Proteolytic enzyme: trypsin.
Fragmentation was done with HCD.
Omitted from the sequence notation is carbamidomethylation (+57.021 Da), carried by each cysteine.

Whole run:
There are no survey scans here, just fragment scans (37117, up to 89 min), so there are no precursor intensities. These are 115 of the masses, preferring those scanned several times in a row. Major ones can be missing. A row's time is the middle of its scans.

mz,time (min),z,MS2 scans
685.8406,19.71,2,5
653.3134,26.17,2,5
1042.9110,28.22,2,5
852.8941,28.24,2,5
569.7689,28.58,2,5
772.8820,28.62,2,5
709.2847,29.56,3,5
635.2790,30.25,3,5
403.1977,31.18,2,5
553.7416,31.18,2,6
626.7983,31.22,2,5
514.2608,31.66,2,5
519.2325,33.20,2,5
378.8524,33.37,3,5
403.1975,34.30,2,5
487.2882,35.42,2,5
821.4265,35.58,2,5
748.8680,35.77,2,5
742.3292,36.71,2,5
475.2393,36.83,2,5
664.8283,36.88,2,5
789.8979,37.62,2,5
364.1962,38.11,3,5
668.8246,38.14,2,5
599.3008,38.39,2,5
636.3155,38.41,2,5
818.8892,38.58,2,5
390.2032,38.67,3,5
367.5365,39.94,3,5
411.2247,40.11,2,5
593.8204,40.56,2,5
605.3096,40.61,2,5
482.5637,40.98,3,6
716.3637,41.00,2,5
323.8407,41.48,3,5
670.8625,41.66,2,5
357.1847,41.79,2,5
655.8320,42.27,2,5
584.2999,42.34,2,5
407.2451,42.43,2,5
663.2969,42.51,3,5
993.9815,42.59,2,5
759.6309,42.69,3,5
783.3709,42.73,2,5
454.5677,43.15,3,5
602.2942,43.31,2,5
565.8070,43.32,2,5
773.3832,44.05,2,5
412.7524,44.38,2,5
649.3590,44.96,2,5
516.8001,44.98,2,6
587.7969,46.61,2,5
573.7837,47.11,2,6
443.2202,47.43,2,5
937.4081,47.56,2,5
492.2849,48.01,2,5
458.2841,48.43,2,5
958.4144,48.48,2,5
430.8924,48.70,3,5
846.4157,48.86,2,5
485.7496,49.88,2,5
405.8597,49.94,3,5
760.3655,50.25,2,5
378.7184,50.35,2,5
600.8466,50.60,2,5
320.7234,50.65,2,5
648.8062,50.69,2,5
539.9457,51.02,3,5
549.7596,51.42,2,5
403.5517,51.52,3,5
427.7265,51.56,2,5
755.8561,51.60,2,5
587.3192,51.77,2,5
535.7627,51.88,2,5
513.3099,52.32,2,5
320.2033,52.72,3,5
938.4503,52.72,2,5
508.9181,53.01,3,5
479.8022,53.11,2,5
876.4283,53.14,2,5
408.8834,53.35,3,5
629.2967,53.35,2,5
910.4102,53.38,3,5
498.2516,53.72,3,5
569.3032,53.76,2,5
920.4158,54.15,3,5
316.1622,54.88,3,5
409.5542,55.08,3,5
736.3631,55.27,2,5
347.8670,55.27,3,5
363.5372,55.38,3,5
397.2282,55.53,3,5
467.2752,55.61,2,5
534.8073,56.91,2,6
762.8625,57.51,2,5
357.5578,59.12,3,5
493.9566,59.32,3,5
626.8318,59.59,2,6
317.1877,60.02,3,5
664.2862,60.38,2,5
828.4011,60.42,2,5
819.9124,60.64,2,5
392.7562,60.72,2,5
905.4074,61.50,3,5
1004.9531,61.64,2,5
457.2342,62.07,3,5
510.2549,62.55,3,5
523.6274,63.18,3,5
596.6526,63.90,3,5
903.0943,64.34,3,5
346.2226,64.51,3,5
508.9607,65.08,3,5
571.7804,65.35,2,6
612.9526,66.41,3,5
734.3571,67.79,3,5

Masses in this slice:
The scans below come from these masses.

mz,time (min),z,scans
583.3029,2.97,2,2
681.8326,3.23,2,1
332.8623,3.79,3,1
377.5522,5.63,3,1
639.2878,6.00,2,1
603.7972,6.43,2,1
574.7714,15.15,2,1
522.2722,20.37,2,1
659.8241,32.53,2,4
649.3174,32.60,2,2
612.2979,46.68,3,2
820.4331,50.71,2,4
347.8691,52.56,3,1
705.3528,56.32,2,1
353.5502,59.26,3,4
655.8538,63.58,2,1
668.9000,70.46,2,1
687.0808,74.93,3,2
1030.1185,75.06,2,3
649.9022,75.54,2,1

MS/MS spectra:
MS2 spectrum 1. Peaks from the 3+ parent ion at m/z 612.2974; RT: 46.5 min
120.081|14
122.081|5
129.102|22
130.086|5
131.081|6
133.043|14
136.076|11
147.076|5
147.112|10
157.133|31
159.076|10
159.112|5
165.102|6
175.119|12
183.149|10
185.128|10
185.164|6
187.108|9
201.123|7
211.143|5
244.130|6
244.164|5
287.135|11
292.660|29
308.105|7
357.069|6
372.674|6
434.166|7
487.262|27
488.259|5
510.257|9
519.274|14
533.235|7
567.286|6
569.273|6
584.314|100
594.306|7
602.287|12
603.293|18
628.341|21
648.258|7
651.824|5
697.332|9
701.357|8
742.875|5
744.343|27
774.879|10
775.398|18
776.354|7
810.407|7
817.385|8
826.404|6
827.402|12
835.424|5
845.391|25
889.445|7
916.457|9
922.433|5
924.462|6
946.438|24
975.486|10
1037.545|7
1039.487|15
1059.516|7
Interpretation: TGQM[Oxidation]VDKITTCPPNTR
Estimated confidence: 0.99
Alternatives: n/a
Annotation: 131.081 is a2, 133.043 is imm(C(cam)), 159.076 is b2, 175.119 is y1, 244.130 is y4^2+, 287.135 is b3, 292.660 is y5^2+, 372.674 is y6^2+, 434.166 is b4, 487.262 is y4, 533.235 is b5, 567.286 is y5-17, 584.314 is y5, 594.306 is y10^2+, 648.258 is b6, 651.824 is y11^2+, 701.357 is y12^2+, 742.875 is y13-64^2+, 744.343 is y6, 774.879 is y13^2+, 776.354 is b7, 845.391 is y7, 889.445 is b8, 946.438 is y8, 1059.516 is y9

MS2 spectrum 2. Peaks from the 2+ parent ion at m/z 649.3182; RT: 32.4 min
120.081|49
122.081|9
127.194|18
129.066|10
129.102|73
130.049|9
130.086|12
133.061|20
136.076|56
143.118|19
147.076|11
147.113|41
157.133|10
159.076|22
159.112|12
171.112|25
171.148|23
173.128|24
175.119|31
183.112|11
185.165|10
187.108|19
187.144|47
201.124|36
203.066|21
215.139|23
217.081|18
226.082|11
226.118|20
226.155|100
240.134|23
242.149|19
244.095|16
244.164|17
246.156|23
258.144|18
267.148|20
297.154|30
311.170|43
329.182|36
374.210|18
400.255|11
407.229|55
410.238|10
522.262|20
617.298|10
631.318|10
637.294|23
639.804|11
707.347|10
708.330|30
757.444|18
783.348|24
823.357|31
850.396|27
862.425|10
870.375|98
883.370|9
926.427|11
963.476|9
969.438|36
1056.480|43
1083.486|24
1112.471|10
Interpretation: AGISVSAQNCYK
Estimated confidence: 0.99
Alternatives: n/a
Annotation: 129.066 is b2, 129.102 is y1-18, 130.086 is y1-17, 136.076 is imm(Y), 147.113 is y1, 240.134 is internal GIS-18, 242.149 is b3, 258.144 is internal GIS, 311.170 is b4-18, 329.182 is b4, 410.238 is b5-18, 783.348 is y6, 870.375 is y7, 969.438 is y8, 1056.480 is y9

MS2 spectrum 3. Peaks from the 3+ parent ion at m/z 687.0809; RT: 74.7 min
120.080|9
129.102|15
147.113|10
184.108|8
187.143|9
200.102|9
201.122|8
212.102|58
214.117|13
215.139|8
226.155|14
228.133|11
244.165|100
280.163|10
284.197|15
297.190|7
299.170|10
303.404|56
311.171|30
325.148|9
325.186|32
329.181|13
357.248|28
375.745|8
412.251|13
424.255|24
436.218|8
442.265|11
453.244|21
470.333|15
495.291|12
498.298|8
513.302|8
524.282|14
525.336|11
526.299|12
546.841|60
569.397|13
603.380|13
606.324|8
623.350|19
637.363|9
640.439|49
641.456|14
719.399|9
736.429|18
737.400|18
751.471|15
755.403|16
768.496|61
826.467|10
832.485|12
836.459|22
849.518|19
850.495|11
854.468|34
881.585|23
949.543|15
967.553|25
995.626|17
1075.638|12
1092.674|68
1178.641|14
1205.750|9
Interpretation: AGVTIAQGGVLPNIQAVLLPK
Estimated confidence: 0.99
Alternatives: n/a
Annotation: 129.102 is y1-18, 147.113 is y1, 184.108 is internal PN-28, 187.143 is internal TI-28, 200.102 is internal AQ, 201.122 is internal VT, 212.102 is internal PN, 214.117 is internal GGV, 215.139 is internal TI, 226.155 is y2-18, 228.133 is b3, 244.165 is y2, 284.197 is internal AVL, 299.170 is internal QAV, 311.171 is b4-18, 325.186 is internal LPN, 329.181 is b4, 357.248 is y3, 412.251 is internal IQAV, 424.255 is b5-18, 442.265 is b5, 453.244 is internal PNIQ, 470.333 is y4, 495.291 is b6-18, 513.302 is b6, 524.282 is internal PNIQA, 546.841 is y10^2+, 569.397 is y5, 603.380 is y11^2+, 623.350 is b7-18, 640.439 is y6, 751.471 is y7-17, 755.403 is b9, 768.496 is y7, 836.459 is b10-18, 854.468 is b10, 881.585 is y8, 949.543 is b11-18, 967.553 is b11, 995.626 is y9, 1075.638 is y10-17, 1092.674 is y10, 1178.641 is b13, 1205.750 is y11

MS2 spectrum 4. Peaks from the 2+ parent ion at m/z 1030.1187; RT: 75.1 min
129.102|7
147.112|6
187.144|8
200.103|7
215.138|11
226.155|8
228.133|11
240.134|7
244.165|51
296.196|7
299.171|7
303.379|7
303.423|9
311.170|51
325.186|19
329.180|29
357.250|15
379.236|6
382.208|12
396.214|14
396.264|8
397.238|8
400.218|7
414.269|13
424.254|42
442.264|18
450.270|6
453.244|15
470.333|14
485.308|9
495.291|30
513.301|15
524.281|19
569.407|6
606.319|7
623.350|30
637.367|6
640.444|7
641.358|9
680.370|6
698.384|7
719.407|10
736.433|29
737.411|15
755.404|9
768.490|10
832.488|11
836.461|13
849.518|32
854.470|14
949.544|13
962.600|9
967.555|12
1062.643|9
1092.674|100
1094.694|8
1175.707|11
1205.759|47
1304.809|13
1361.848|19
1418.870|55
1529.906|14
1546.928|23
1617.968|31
Same neutral mass as scan 3, at another charge and at about the same time. The peaks in common include scan 3's y2, y3, y4, y5, y6, y7, y10 and y11.
Interpretation: AGVTIAQGGVLPNIQAVLLPK
Estimated confidence: 0.99
Alternatives: n/a
Annotation: 129.102 is y1-18, 147.112 is y1, 187.144 is internal TI-28, 200.103 is internal AQ, 215.138 is internal TI, 226.155 is y2-18, 228.133 is b3, 244.165 is y2, 299.171 is internal QAV, 311.170 is b4-18, 325.186 is internal LPN, 329.180 is b4, 357.250 is y3, 414.269 is a5, 424.254 is b5-18, 442.264 is b5, 453.244 is internal PNIQ, 470.333 is y4, 485.308 is a6, 495.291 is b6-18, 513.301 is b6, 524.281 is internal PNIQA, 569.407 is y5, 623.350 is b7-18, 640.444 is y6, 641.358 is b7, 680.370 is b8-18, 698.384 is b8, 755.404 is b9, 768.490 is y7, 836.461 is b10-18, 854.470 is b10, 949.544 is b11-18, 967.555 is b11, 1092.674 is y10, 1205.759 is y11, 1361.848 is y13, 1418.870 is y14, 1529.906 is y15-17, 1546.928 is y15, 1617.968 is y16

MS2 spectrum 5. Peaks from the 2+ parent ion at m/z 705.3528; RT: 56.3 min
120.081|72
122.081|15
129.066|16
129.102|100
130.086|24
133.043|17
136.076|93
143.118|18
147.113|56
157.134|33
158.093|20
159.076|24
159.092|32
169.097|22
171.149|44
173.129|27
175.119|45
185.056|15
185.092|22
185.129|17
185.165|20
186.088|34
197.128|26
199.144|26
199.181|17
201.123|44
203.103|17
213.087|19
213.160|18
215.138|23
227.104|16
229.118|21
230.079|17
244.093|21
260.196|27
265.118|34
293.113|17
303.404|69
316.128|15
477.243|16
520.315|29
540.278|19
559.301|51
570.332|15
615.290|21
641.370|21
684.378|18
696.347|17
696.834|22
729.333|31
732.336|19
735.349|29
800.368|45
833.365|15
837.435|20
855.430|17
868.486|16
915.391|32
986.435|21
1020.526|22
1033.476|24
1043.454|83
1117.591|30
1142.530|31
Interpretation: PAVVGADANYYNR
Estimated confidence: 0.90
Alternatives: n/a
Annotation: 136.076 is imm(Y), 158.093 is y1-17, 169.097 is b2, 175.119 is y1, 244.093 is internal GAD, 615.290 is y4, 696.347 is parent-18^2+, 696.834 is parent-17^2+, 729.333 is y5, 800.368 is y6, 915.391 is y7, 986.435 is y8, 1043.454 is y9, 1142.530 is y10

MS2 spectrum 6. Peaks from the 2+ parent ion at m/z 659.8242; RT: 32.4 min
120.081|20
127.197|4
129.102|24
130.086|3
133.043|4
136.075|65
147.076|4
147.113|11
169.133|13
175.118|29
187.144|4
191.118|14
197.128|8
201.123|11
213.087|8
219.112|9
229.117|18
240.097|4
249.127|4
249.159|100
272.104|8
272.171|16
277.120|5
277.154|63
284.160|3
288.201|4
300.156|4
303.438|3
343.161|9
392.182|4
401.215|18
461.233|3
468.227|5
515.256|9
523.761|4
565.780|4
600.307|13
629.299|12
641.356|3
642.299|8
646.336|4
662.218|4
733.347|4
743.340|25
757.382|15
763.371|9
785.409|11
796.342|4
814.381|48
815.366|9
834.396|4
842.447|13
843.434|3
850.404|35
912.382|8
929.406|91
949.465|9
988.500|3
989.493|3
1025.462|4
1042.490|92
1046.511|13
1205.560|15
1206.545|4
Interpretation: IYIDANNNPER
Estimated confidence: 0.99
Alternatives: n/a
Annotation: 136.075 is imm(Y), 175.118 is y1, 201.123 is internal ID-28, 229.117 is internal ID, 249.159 is a2, 277.154 is b2, 300.156 is internal IDA, 392.182 is internal YID, 401.215 is y3, 515.256 is y4, 629.299 is y5, 743.340 is y6, 814.381 is y7, 912.382 is y8-17, 929.406 is y8, 1025.462 is y9-17, 1042.490 is y9, 1205.560 is y10

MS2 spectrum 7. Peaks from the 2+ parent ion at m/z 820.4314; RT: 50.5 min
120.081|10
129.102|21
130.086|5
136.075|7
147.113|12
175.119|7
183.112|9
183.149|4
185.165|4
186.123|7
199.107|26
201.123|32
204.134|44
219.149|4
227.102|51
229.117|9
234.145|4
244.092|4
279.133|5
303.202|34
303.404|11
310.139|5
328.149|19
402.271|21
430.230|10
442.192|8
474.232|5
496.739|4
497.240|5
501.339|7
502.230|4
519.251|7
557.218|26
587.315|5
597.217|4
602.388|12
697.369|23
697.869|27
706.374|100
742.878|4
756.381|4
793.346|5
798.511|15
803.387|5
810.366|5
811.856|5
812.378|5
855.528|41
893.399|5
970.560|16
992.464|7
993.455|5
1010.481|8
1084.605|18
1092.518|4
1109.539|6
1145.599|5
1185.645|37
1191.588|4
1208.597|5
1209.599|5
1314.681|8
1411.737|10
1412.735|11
Interpretation: EVPETNDGPVTVVVGK
Estimated confidence: 0.99
Alternatives: n/a
Annotation: 129.102 is y1-18, 130.086 is y1-17, 147.113 is y1, 186.123 is y2-18, 199.107 is internal PE-28, 201.123 is a2, 204.134 is y2, 227.102 is internal PE, 229.117 is b2, 303.202 is y3, 310.139 is internal PET-18, 328.149 is internal PET, 402.271 is y4, 442.192 is internal PETN, 501.339 is y5, 557.218 is internal PETND, 602.388 is y6, 697.369 is y14-18^2+, 697.869 is y14-18^2+ isotope, 706.374 is y14^2+, 798.511 is y8, 855.528 is y9, 970.560 is y10, 1084.605 is y11, 1185.645 is y12, 1314.681 is y13, 1411.737 is y14, 1412.735 is y14 isotope

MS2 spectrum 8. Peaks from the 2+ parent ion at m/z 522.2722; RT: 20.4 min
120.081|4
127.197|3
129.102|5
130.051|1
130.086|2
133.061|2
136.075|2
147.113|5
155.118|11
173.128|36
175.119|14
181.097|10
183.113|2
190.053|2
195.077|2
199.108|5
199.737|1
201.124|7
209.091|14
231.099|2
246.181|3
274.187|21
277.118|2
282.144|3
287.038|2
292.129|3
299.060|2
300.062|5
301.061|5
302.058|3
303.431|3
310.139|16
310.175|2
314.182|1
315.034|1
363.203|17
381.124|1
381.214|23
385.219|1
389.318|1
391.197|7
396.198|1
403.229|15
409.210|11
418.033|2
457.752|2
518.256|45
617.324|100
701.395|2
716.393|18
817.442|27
Interpretation: EPTVVDEVR
Estimated confidence: 0.99
Alternatives: n/a
Annotation: 173.128 is internal TV-28, 175.119 is y1, 183.113 is internal TV-18, 199.108 is a2, 201.124 is internal TV, 209.091 is b2-18, 274.187 is y2, 310.139 is b3-18, 385.219 is y3-18, 403.229 is y3, 409.210 is b4-18, 457.752 is y8^2+, 518.256 is y4, 617.324 is y5, 716.393 is y6, 817.442 is y7

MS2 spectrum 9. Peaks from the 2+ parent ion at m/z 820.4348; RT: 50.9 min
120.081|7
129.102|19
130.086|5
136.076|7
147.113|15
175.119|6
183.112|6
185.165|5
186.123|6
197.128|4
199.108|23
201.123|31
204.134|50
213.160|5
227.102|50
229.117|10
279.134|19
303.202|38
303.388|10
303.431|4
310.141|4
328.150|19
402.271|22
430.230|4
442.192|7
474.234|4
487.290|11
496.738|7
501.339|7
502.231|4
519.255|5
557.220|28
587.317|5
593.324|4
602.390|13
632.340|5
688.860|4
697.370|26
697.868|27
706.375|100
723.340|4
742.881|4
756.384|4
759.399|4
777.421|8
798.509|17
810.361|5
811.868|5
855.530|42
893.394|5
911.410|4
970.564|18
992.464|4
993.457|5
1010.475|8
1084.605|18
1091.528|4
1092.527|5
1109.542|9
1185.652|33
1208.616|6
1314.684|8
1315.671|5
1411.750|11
The same precursor as scan 7 and at about the same time. Recurring here: that scan's y8, y9, y10, y11, y12, y13, y14 and y14^2+.
Interpretation: EVPETNDGPVTVVVGK
Estimated confidence: 0.99
Alternatives: n/a
Annotation: 129.102 is y1-18, 130.086 is y1-17, 147.113 is y1, 186.123 is y2-18, 197.128 is internal VP, 199.108 is internal PE-28, 201.123 is a2, 204.134 is y2, 227.102 is internal PE, 229.117 is b2, 303.202 is y3, 310.141 is internal PET-18, 328.150 is internal PET, 402.271 is y4, 442.192 is internal PETN, 501.339 is y5, 557.220 is internal PETND, 593.324 is y12^2+, 602.390 is y6, 697.370 is y14-18^2+, 697.868 is y14-17^2+, 706.375 is y14^2+, 798.509 is y8, 855.530 is y9, 970.564 is y10, 1084.605 is y11, 1185.652 is y12, 1314.684 is y13, 1411.750 is y14

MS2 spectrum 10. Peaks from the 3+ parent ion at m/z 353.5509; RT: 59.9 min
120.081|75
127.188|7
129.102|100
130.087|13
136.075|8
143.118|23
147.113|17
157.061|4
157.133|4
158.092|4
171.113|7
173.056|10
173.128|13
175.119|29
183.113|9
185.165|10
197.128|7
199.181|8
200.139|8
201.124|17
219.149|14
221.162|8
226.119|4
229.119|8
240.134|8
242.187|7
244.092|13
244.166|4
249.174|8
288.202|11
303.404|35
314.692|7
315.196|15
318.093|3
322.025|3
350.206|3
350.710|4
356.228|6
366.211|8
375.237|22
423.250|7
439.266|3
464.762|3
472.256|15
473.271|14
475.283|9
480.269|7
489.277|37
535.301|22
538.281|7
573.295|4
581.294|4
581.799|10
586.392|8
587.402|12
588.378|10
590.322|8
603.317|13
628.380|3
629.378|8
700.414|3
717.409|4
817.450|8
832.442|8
Interpretation: IKNITNSLR
Estimated confidence: 0.99
Alternatives: n/a
Annotation: 158.092 is y1-17, 175.119 is y1, 242.187 is b2, 288.202 is y2, 356.228 is b3, 375.237 is y3, 464.762 is y8-17^2+, 472.256 is y4-17, 473.271 is y8^2+, 489.277 is y4, 573.295 is y5-17, 590.322 is y5, 817.450 is y7

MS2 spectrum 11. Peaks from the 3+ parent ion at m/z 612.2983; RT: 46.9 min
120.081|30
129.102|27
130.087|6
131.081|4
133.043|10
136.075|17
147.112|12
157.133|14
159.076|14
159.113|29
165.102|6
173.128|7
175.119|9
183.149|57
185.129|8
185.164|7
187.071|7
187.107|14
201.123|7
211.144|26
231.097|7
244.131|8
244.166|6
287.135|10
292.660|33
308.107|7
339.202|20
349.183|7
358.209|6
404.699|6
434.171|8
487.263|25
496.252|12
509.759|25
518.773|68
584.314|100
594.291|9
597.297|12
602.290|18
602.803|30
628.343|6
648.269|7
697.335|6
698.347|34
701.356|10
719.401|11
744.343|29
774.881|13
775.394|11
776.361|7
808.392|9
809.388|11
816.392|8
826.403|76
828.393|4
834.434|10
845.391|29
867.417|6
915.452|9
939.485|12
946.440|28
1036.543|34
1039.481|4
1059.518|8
The same precursor as scan 1 and at about the same time. Recurring here: scan 1's y5, y5^2+, y6, y7, y8, y9, y12^2+ and y13^2+.
Interpretation: TGQM[Oxidation]VDKITTCPPNTR
Estimated confidence: 0.99
Alternatives: n/a
Annotation: 131.081 is a2, 133.043 is imm(C(cam)), 159.076 is b2, 175.119 is y1, 244.131 is y4^2+, 287.135 is b3, 292.660 is y5^2+, 434.171 is b4, 487.263 is y4, 584.314 is y5, 648.269 is b6, 701.356 is y12^2+, 744.343 is y6, 774.881 is y13^2+, 776.361 is b7, 845.391 is y7, 867.417 is y15^2+, 946.440 is y8, 1059.518 is y9

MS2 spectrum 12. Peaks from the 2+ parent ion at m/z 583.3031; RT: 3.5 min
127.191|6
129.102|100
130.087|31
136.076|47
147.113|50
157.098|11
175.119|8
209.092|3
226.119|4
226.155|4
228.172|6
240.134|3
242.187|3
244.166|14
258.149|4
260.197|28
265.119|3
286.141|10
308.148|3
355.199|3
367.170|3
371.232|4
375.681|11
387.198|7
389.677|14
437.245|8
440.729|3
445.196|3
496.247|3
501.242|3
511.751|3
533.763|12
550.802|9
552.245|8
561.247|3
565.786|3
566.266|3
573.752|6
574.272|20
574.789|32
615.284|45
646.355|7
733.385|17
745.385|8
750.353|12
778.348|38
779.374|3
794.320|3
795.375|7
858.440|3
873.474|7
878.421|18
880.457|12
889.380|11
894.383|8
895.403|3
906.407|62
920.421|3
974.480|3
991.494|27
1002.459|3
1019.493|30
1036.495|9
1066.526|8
Interpretation: RTENNYQLK
Estimated confidence: 0.99
Alternatives: n/a
Annotation: 129.102 is y1-18, 130.087 is y1-17, 136.076 is imm(Y), 147.113 is y1, 242.187 is y2-18, 260.197 is y2, 308.148 is b5^2+, 371.232 is y3-17, 387.198 is b3, 389.677 is b6^2+, 445.196 is b7-17^2+, 496.247 is y8-18^2+, 501.242 is b4, 574.789 is parent-17^2+, 615.284 is b5, 750.353 is a6, 778.348 is b6, 889.380 is b7-17, 906.407 is b7, 991.494 is y8-18, 1002.459 is b8-17, 1019.493 is b8

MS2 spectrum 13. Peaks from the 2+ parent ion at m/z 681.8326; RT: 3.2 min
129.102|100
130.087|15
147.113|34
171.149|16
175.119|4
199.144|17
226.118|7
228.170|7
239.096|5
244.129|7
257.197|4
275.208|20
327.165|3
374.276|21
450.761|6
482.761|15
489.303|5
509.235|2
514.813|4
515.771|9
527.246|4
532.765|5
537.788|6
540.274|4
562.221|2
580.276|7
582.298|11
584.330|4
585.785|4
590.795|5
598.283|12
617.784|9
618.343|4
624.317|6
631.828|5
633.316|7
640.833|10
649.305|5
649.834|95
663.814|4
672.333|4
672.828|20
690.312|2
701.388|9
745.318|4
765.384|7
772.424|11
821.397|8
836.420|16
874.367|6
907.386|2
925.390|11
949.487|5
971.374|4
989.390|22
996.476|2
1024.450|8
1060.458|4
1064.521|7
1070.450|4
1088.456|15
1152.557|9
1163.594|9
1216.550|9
Interpretation: [Gln->pyro-Glu]-QATDKAM[Oxidation]EDVKK
Estimated confidence: 0.99
Alternatives: n/a
Annotation: 129.102 is y1-18, 130.087 is y1-17, 147.113 is y1, 257.197 is y2-18, 275.208 is y2, 374.276 is y3, 450.761 is y8-64^2+, 482.761 is y8^2+, 489.303 is y4, 509.235 is b5-18, 527.246 is b5, 540.274 is y9^2+, 580.276 is b6-18, 590.795 is y10^2+, 598.283 is b6, 618.343 is y5, 649.834 is parent-64^2+, 672.828 is parent-18^2+, 701.388 is y6-64, 745.318 is b7, 765.384 is y6, 772.424 is y7-64, 836.420 is y7, 874.367 is b8, 925.390 is b9-64, 971.374 is b9-18, 989.390 is b9, 1060.458 is a10, 1070.450 is b10-18, 1088.456 is b10, 1152.557 is b11-64, 1216.550 is b11

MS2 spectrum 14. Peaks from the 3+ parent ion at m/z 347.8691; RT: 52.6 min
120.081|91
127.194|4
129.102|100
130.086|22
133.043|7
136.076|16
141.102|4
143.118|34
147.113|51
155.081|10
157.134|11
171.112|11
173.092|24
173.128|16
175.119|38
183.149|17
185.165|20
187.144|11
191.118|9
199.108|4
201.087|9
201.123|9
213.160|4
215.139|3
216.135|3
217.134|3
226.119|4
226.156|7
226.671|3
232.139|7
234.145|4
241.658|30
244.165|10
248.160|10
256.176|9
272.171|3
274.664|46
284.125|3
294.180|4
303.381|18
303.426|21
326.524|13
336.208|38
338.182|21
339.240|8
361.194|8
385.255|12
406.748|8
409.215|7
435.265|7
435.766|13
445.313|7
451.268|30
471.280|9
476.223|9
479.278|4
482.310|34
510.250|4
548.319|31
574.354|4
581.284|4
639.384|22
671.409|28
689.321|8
Interpretation: TATPPTTKPK
Estimated confidence: 0.60
Alternatives: another sequence or form (0.40)
Annotation: 129.102 is y1-18, 130.086 is y1-17, 147.113 is y1, 155.081 is b2-18, 173.092 is b2, 226.156 is y2-18, 244.165 is y2, 336.208 is y6^2+, 435.265 is y8^2+, 574.354 is y5, 671.409 is y6

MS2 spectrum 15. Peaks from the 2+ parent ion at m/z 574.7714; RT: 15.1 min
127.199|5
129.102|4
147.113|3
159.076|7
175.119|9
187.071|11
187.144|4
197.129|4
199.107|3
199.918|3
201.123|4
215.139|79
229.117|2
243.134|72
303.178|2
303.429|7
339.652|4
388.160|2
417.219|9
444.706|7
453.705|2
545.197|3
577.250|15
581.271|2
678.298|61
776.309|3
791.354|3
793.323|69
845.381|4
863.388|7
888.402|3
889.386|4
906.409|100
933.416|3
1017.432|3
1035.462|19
Interpretation: LELDTCNQR
Estimated confidence: 0.99
Alternatives: n/a
Annotation: 175.119 is y1, 201.123 is internal LD-28, 215.139 is a2, 229.117 is internal LD, 243.134 is b2, 303.178 is y2, 339.652 is y5^2+, 388.160 is y6-18^2+, 417.219 is y3, 444.706 is y7-18^2+, 453.705 is y7^2+, 577.250 is y4, 678.298 is y5, 793.323 is y6, 888.402 is y7-18, 889.386 is y7-17, 906.409 is y7, 1017.432 is y8-18

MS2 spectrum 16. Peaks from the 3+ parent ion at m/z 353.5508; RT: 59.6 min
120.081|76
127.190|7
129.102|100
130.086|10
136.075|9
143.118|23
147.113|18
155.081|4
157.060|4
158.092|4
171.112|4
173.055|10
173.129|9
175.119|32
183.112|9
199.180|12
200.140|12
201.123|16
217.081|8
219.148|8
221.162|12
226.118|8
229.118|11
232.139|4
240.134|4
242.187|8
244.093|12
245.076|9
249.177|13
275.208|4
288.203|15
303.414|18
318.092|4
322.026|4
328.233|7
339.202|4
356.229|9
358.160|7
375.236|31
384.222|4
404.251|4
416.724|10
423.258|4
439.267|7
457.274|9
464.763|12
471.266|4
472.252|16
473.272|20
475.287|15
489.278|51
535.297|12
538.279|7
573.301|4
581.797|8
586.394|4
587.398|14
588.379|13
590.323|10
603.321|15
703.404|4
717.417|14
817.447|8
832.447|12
Same precursor as scan 10 and at about the same time. Shared peaks include that scan's b3, y1, y2, y3, y4, y5, y7 and y8^2+.
Interpretation: IKNITNSLR
Estimated confidence: 0.99
Alternatives: n/a
Annotation: 158.092 is y1-17, 175.119 is y1, 242.187 is b2, 288.203 is y2, 328.233 is a3, 339.202 is b3-17, 356.229 is b3, 375.236 is y3, 457.274 is internal KNIT, 464.763 is y8-17^2+, 471.266 is y4-18, 472.252 is y4-17, 473.272 is y8^2+, 489.278 is y4, 573.301 is y5-17, 590.323 is y5, 703.404 is y6, 817.447 is y7

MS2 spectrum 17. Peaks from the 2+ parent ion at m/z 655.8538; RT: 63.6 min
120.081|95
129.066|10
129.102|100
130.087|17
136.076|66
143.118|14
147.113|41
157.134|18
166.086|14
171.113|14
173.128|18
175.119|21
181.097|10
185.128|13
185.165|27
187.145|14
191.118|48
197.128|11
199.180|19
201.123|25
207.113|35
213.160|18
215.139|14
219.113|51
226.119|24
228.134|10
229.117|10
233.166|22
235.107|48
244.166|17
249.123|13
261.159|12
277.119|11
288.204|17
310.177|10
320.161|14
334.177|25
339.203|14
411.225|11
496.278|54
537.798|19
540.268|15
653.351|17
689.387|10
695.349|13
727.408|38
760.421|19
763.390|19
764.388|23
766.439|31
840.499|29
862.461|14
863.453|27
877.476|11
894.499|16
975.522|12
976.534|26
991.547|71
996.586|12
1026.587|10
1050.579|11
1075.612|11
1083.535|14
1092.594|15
Interpretation: AFTPQLIETYK
Estimated confidence: 0.99
Alternatives: n/a
Annotation: 120.081 is imm(F), 129.102 is y1-18, 130.087 is y1-17, 136.076 is imm(Y), 147.113 is y1, 191.118 is a2, 219.113 is b2, 310.177 is y2, 320.161 is b3, 339.203 is internal PQL, 411.225 is y3, 496.278 is y8^2+, 537.798 is y9-18^2+, 540.268 is y4, 653.351 is y5, 766.439 is y6, 877.476 is y7-17, 894.499 is y7, 991.547 is y8, 1092.594 is y9

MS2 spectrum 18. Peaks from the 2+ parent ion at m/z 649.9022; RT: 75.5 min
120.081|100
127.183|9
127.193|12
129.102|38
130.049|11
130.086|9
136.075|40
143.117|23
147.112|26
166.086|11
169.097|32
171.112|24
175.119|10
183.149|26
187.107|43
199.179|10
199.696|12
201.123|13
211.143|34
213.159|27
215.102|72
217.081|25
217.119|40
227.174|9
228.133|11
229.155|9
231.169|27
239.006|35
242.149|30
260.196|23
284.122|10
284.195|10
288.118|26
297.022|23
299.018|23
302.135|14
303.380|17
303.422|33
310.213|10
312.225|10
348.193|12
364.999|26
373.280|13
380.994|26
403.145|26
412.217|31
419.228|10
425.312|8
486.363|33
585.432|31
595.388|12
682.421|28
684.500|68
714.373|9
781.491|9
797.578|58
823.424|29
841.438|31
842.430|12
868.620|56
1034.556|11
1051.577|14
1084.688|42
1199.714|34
Interpretation: VDSEAIVVLLLK
Estimated confidence: 0.99
Alternatives: n/a
Annotation: 129.102 is y1-18, 130.086 is y1-17, 147.112 is y1, 187.107 is a2, 215.102 is b2, 260.196 is y2, 284.122 is b3-18, 288.118 is internal SEA, 302.135 is b3, 312.225 is internal IVV, 373.280 is y3, 403.145 is internal DSEA, 425.312 is internal IVVL, 486.363 is y4, 585.432 is y5, 684.500 is y6, 797.578 is y7, 868.620 is y8, 1084.688 is y10, 1199.714 is y11
Apparently also in the isolation window: GIIPDDVIDGTAVSPLIPR (3+), giving 171.112 is b2, 175.119 is y1, 284.195 is b3, 595.388 is y5, 682.421 is y6, 781.491 is y7

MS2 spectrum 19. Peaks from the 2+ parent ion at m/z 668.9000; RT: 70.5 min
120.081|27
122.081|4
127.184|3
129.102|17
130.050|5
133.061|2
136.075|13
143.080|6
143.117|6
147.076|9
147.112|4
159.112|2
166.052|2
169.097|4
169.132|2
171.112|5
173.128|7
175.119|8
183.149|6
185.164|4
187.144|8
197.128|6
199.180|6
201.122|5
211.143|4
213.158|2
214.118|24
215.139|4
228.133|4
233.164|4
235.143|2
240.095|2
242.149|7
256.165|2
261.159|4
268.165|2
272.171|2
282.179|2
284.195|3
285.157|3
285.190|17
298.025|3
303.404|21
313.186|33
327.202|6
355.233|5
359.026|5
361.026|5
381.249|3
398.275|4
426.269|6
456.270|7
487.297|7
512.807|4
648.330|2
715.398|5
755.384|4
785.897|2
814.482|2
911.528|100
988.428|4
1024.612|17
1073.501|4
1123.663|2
Interpretation: AAAVIPVLDLAQR
Estimated confidence: 0.99
Alternatives: n/a
Annotation: 143.080 is b2, 143.117 is internal AV-28, 169.132 is internal PV-28, 171.112 is internal AV, 175.119 is y1, 183.149 is internal IP-28, 185.164 is internal VI-28, 197.128 is internal PV, 211.143 is internal IP, 213.158 is internal VI, 214.118 is b3, 242.149 is internal AAV, 284.195 is internal AVI, 285.190 is a4, 313.186 is b4, 355.233 is internal AAVI, 381.249 is internal AVIP, 398.275 is a5, 426.269 is b5, 456.270 is y8^2+, 487.297 is y4, 512.807 is y9^2+, 715.398 is y6, 814.482 is y7, 911.528 is y8, 1024.612 is y9, 1123.663 is y10

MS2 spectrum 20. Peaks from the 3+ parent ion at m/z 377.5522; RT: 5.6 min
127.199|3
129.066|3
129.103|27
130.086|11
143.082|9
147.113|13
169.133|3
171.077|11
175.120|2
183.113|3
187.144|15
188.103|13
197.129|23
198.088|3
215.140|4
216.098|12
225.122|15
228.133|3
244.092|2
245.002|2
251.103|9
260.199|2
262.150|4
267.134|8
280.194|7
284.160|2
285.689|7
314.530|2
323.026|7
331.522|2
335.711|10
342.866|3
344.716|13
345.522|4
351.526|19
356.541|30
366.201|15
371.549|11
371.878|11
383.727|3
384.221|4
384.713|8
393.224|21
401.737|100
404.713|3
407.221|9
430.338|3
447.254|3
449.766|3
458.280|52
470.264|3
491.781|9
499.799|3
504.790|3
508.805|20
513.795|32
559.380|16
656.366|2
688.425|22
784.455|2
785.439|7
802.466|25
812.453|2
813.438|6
Interpretation: KAENDLSLLK
Estimated confidence: 0.85
Alternatives: another sequence or form (0.15)
Annotation: 129.103 is y1-18, 130.086 is y1-17, 147.113 is y1, 183.113 is b2-17, 187.144 is y3^2+, 260.199 is y2, 335.711 is y6-18^2+, 344.716 is y6^2+, 371.549 is parent-18^3+, 371.878 is parent-17^3+, 393.224 is y7-17^2+, 401.737 is y7^2+, 688.425 is y6, 784.455 is y7-18, 785.439 is y7-17, 802.466 is y7

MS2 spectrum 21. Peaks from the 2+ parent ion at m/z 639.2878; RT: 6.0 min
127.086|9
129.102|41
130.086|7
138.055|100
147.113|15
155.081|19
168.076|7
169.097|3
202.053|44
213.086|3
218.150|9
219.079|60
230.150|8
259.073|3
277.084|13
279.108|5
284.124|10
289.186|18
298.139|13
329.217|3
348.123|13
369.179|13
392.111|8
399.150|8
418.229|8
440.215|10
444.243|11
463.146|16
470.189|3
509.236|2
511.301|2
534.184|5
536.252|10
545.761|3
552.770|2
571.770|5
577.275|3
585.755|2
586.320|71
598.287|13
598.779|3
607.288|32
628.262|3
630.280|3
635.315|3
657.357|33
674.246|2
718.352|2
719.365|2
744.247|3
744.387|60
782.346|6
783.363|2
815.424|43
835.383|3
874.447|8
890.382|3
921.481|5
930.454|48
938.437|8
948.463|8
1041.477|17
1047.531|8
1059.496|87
Interpretation: AM[Oxidation]EDASAPAEAAK
Estimated confidence: 0.99
Alternatives: n/a
Annotation: 129.102 is y1-18, 130.086 is y1-17, 147.113 is y1, 155.081 is b2-64, 169.097 is internal AP, 218.150 is y2, 219.079 is b2, 259.073 is internal M[Oxidation]E-18, 277.084 is internal M[Oxidation]E, 284.124 is b3-64, 289.186 is y3, 298.139 is internal PAE, 348.123 is b3, 369.179 is internal APAE, 392.111 is internal M[Oxidation]ED, 399.150 is b4-64, 418.229 is y4, 440.215 is internal PAEAA, 463.146 is b4, 470.189 is b5-64, 534.184 is b5, 586.320 is y6, 607.288 is parent-64^2+, 630.280 is parent-18^2+, 657.357 is y7, 674.246 is b7-18, 744.387 is y8, 815.424 is y9, 930.454 is y10, 1041.477 is y11-18, 1059.496 is y11

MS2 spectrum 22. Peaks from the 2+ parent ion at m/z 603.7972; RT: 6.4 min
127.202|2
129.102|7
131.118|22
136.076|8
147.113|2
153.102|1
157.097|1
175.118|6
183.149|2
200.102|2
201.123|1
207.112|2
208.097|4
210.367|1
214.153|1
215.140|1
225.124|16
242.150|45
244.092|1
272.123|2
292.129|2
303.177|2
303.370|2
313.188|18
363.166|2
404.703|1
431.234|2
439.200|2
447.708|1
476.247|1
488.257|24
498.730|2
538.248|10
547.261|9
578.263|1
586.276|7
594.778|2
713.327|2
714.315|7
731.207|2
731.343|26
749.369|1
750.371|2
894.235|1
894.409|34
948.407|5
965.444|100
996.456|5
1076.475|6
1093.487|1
Interpretation: LQAYQDGQQR
Estimated confidence: 0.99
Alternatives: n/a
Annotation: 136.076 is imm(Y), 175.118 is y1, 200.102 is internal QA, 214.153 is a2, 225.124 is b2-17, 242.150 is b2, 244.092 is internal QD, 292.129 is internal YQ, 303.177 is y2, 313.188 is b3, 363.166 is internal QAY, 431.234 is y3, 439.200 is y7-17^2+, 447.708 is y7^2+, 476.247 is b4, 488.257 is y4, 538.248 is y9-18^2+, 547.261 is y9^2+, 713.327 is y6-18, 714.315 is y6-17, 731.343 is y6, 894.409 is y7, 948.407 is y8-17, 965.444 is y8, 1076.475 is y9-17, 1093.487 is y9

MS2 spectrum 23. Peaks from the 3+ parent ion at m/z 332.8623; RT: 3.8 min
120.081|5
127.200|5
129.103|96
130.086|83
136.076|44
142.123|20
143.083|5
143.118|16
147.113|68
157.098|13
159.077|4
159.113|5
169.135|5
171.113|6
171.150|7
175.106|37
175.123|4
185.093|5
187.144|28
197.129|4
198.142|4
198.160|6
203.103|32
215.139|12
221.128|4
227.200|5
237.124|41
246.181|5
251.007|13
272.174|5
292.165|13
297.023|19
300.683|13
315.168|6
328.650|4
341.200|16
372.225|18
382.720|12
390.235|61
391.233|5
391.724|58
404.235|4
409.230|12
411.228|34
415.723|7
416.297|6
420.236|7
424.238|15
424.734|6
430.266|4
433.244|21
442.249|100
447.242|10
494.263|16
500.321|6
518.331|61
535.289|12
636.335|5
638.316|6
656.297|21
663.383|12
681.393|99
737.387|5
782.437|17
Interpretation: ITTYKGSVK
Estimated confidence: 0.99
Alternatives: n/a
Annotation: 129.103 is y1-18, 130.086 is y1-17, 136.076 is imm(Y), 147.113 is y1, 175.106 is internal TT-28, 185.093 is internal TT-18, 187.144 is a2, 197.129 is b2-18, 203.103 is internal TT, 215.139 is b2, 246.181 is y2, 292.165 is internal YK, 341.200 is y6^2+, 372.225 is y4-18, 382.720 is y7-18^2+, 390.235 is y4, 391.724 is y7^2+, 433.244 is y8-18^2+, 442.249 is y8^2+, 494.263 is internal TTYK, 500.321 is y5-18, 518.331 is y5, 663.383 is y6-18, 681.393 is y6, 782.437 is y7

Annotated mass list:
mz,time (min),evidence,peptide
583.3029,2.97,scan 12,RTENNYQLK
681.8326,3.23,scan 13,[Gln->pyro-Glu]-QATDKAM[Oxidation]EDVKK
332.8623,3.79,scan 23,ITTYKGSVK
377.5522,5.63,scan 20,KAENDLSLLK
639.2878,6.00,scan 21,AM[Oxidation]EDASAPAEAAK
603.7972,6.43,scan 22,LQAYQDGQQR
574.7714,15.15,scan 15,LELDTCNQR
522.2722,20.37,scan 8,EPTVVDEVR
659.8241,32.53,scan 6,IYIDANNNPER
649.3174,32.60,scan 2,AGISVSAQNCYK
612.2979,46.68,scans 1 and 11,TGQM[Oxidation]VDKITTCPPNTR
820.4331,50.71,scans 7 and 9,EVPETNDGPVTVVVGK
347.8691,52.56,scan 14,TATPPTTKPK (uncertain)
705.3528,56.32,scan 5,PAVVGADANYYNR
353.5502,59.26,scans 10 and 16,IKNITNSLR
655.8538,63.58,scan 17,AFTPQLIETYK
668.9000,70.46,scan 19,AAAVIPVLDLAQR
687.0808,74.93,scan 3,AGVTIAQGGVLPNIQAVLLPK
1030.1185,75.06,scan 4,AGVTIAQGGVLPNIQAVLLPK
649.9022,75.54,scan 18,VDSEAIVVLLLK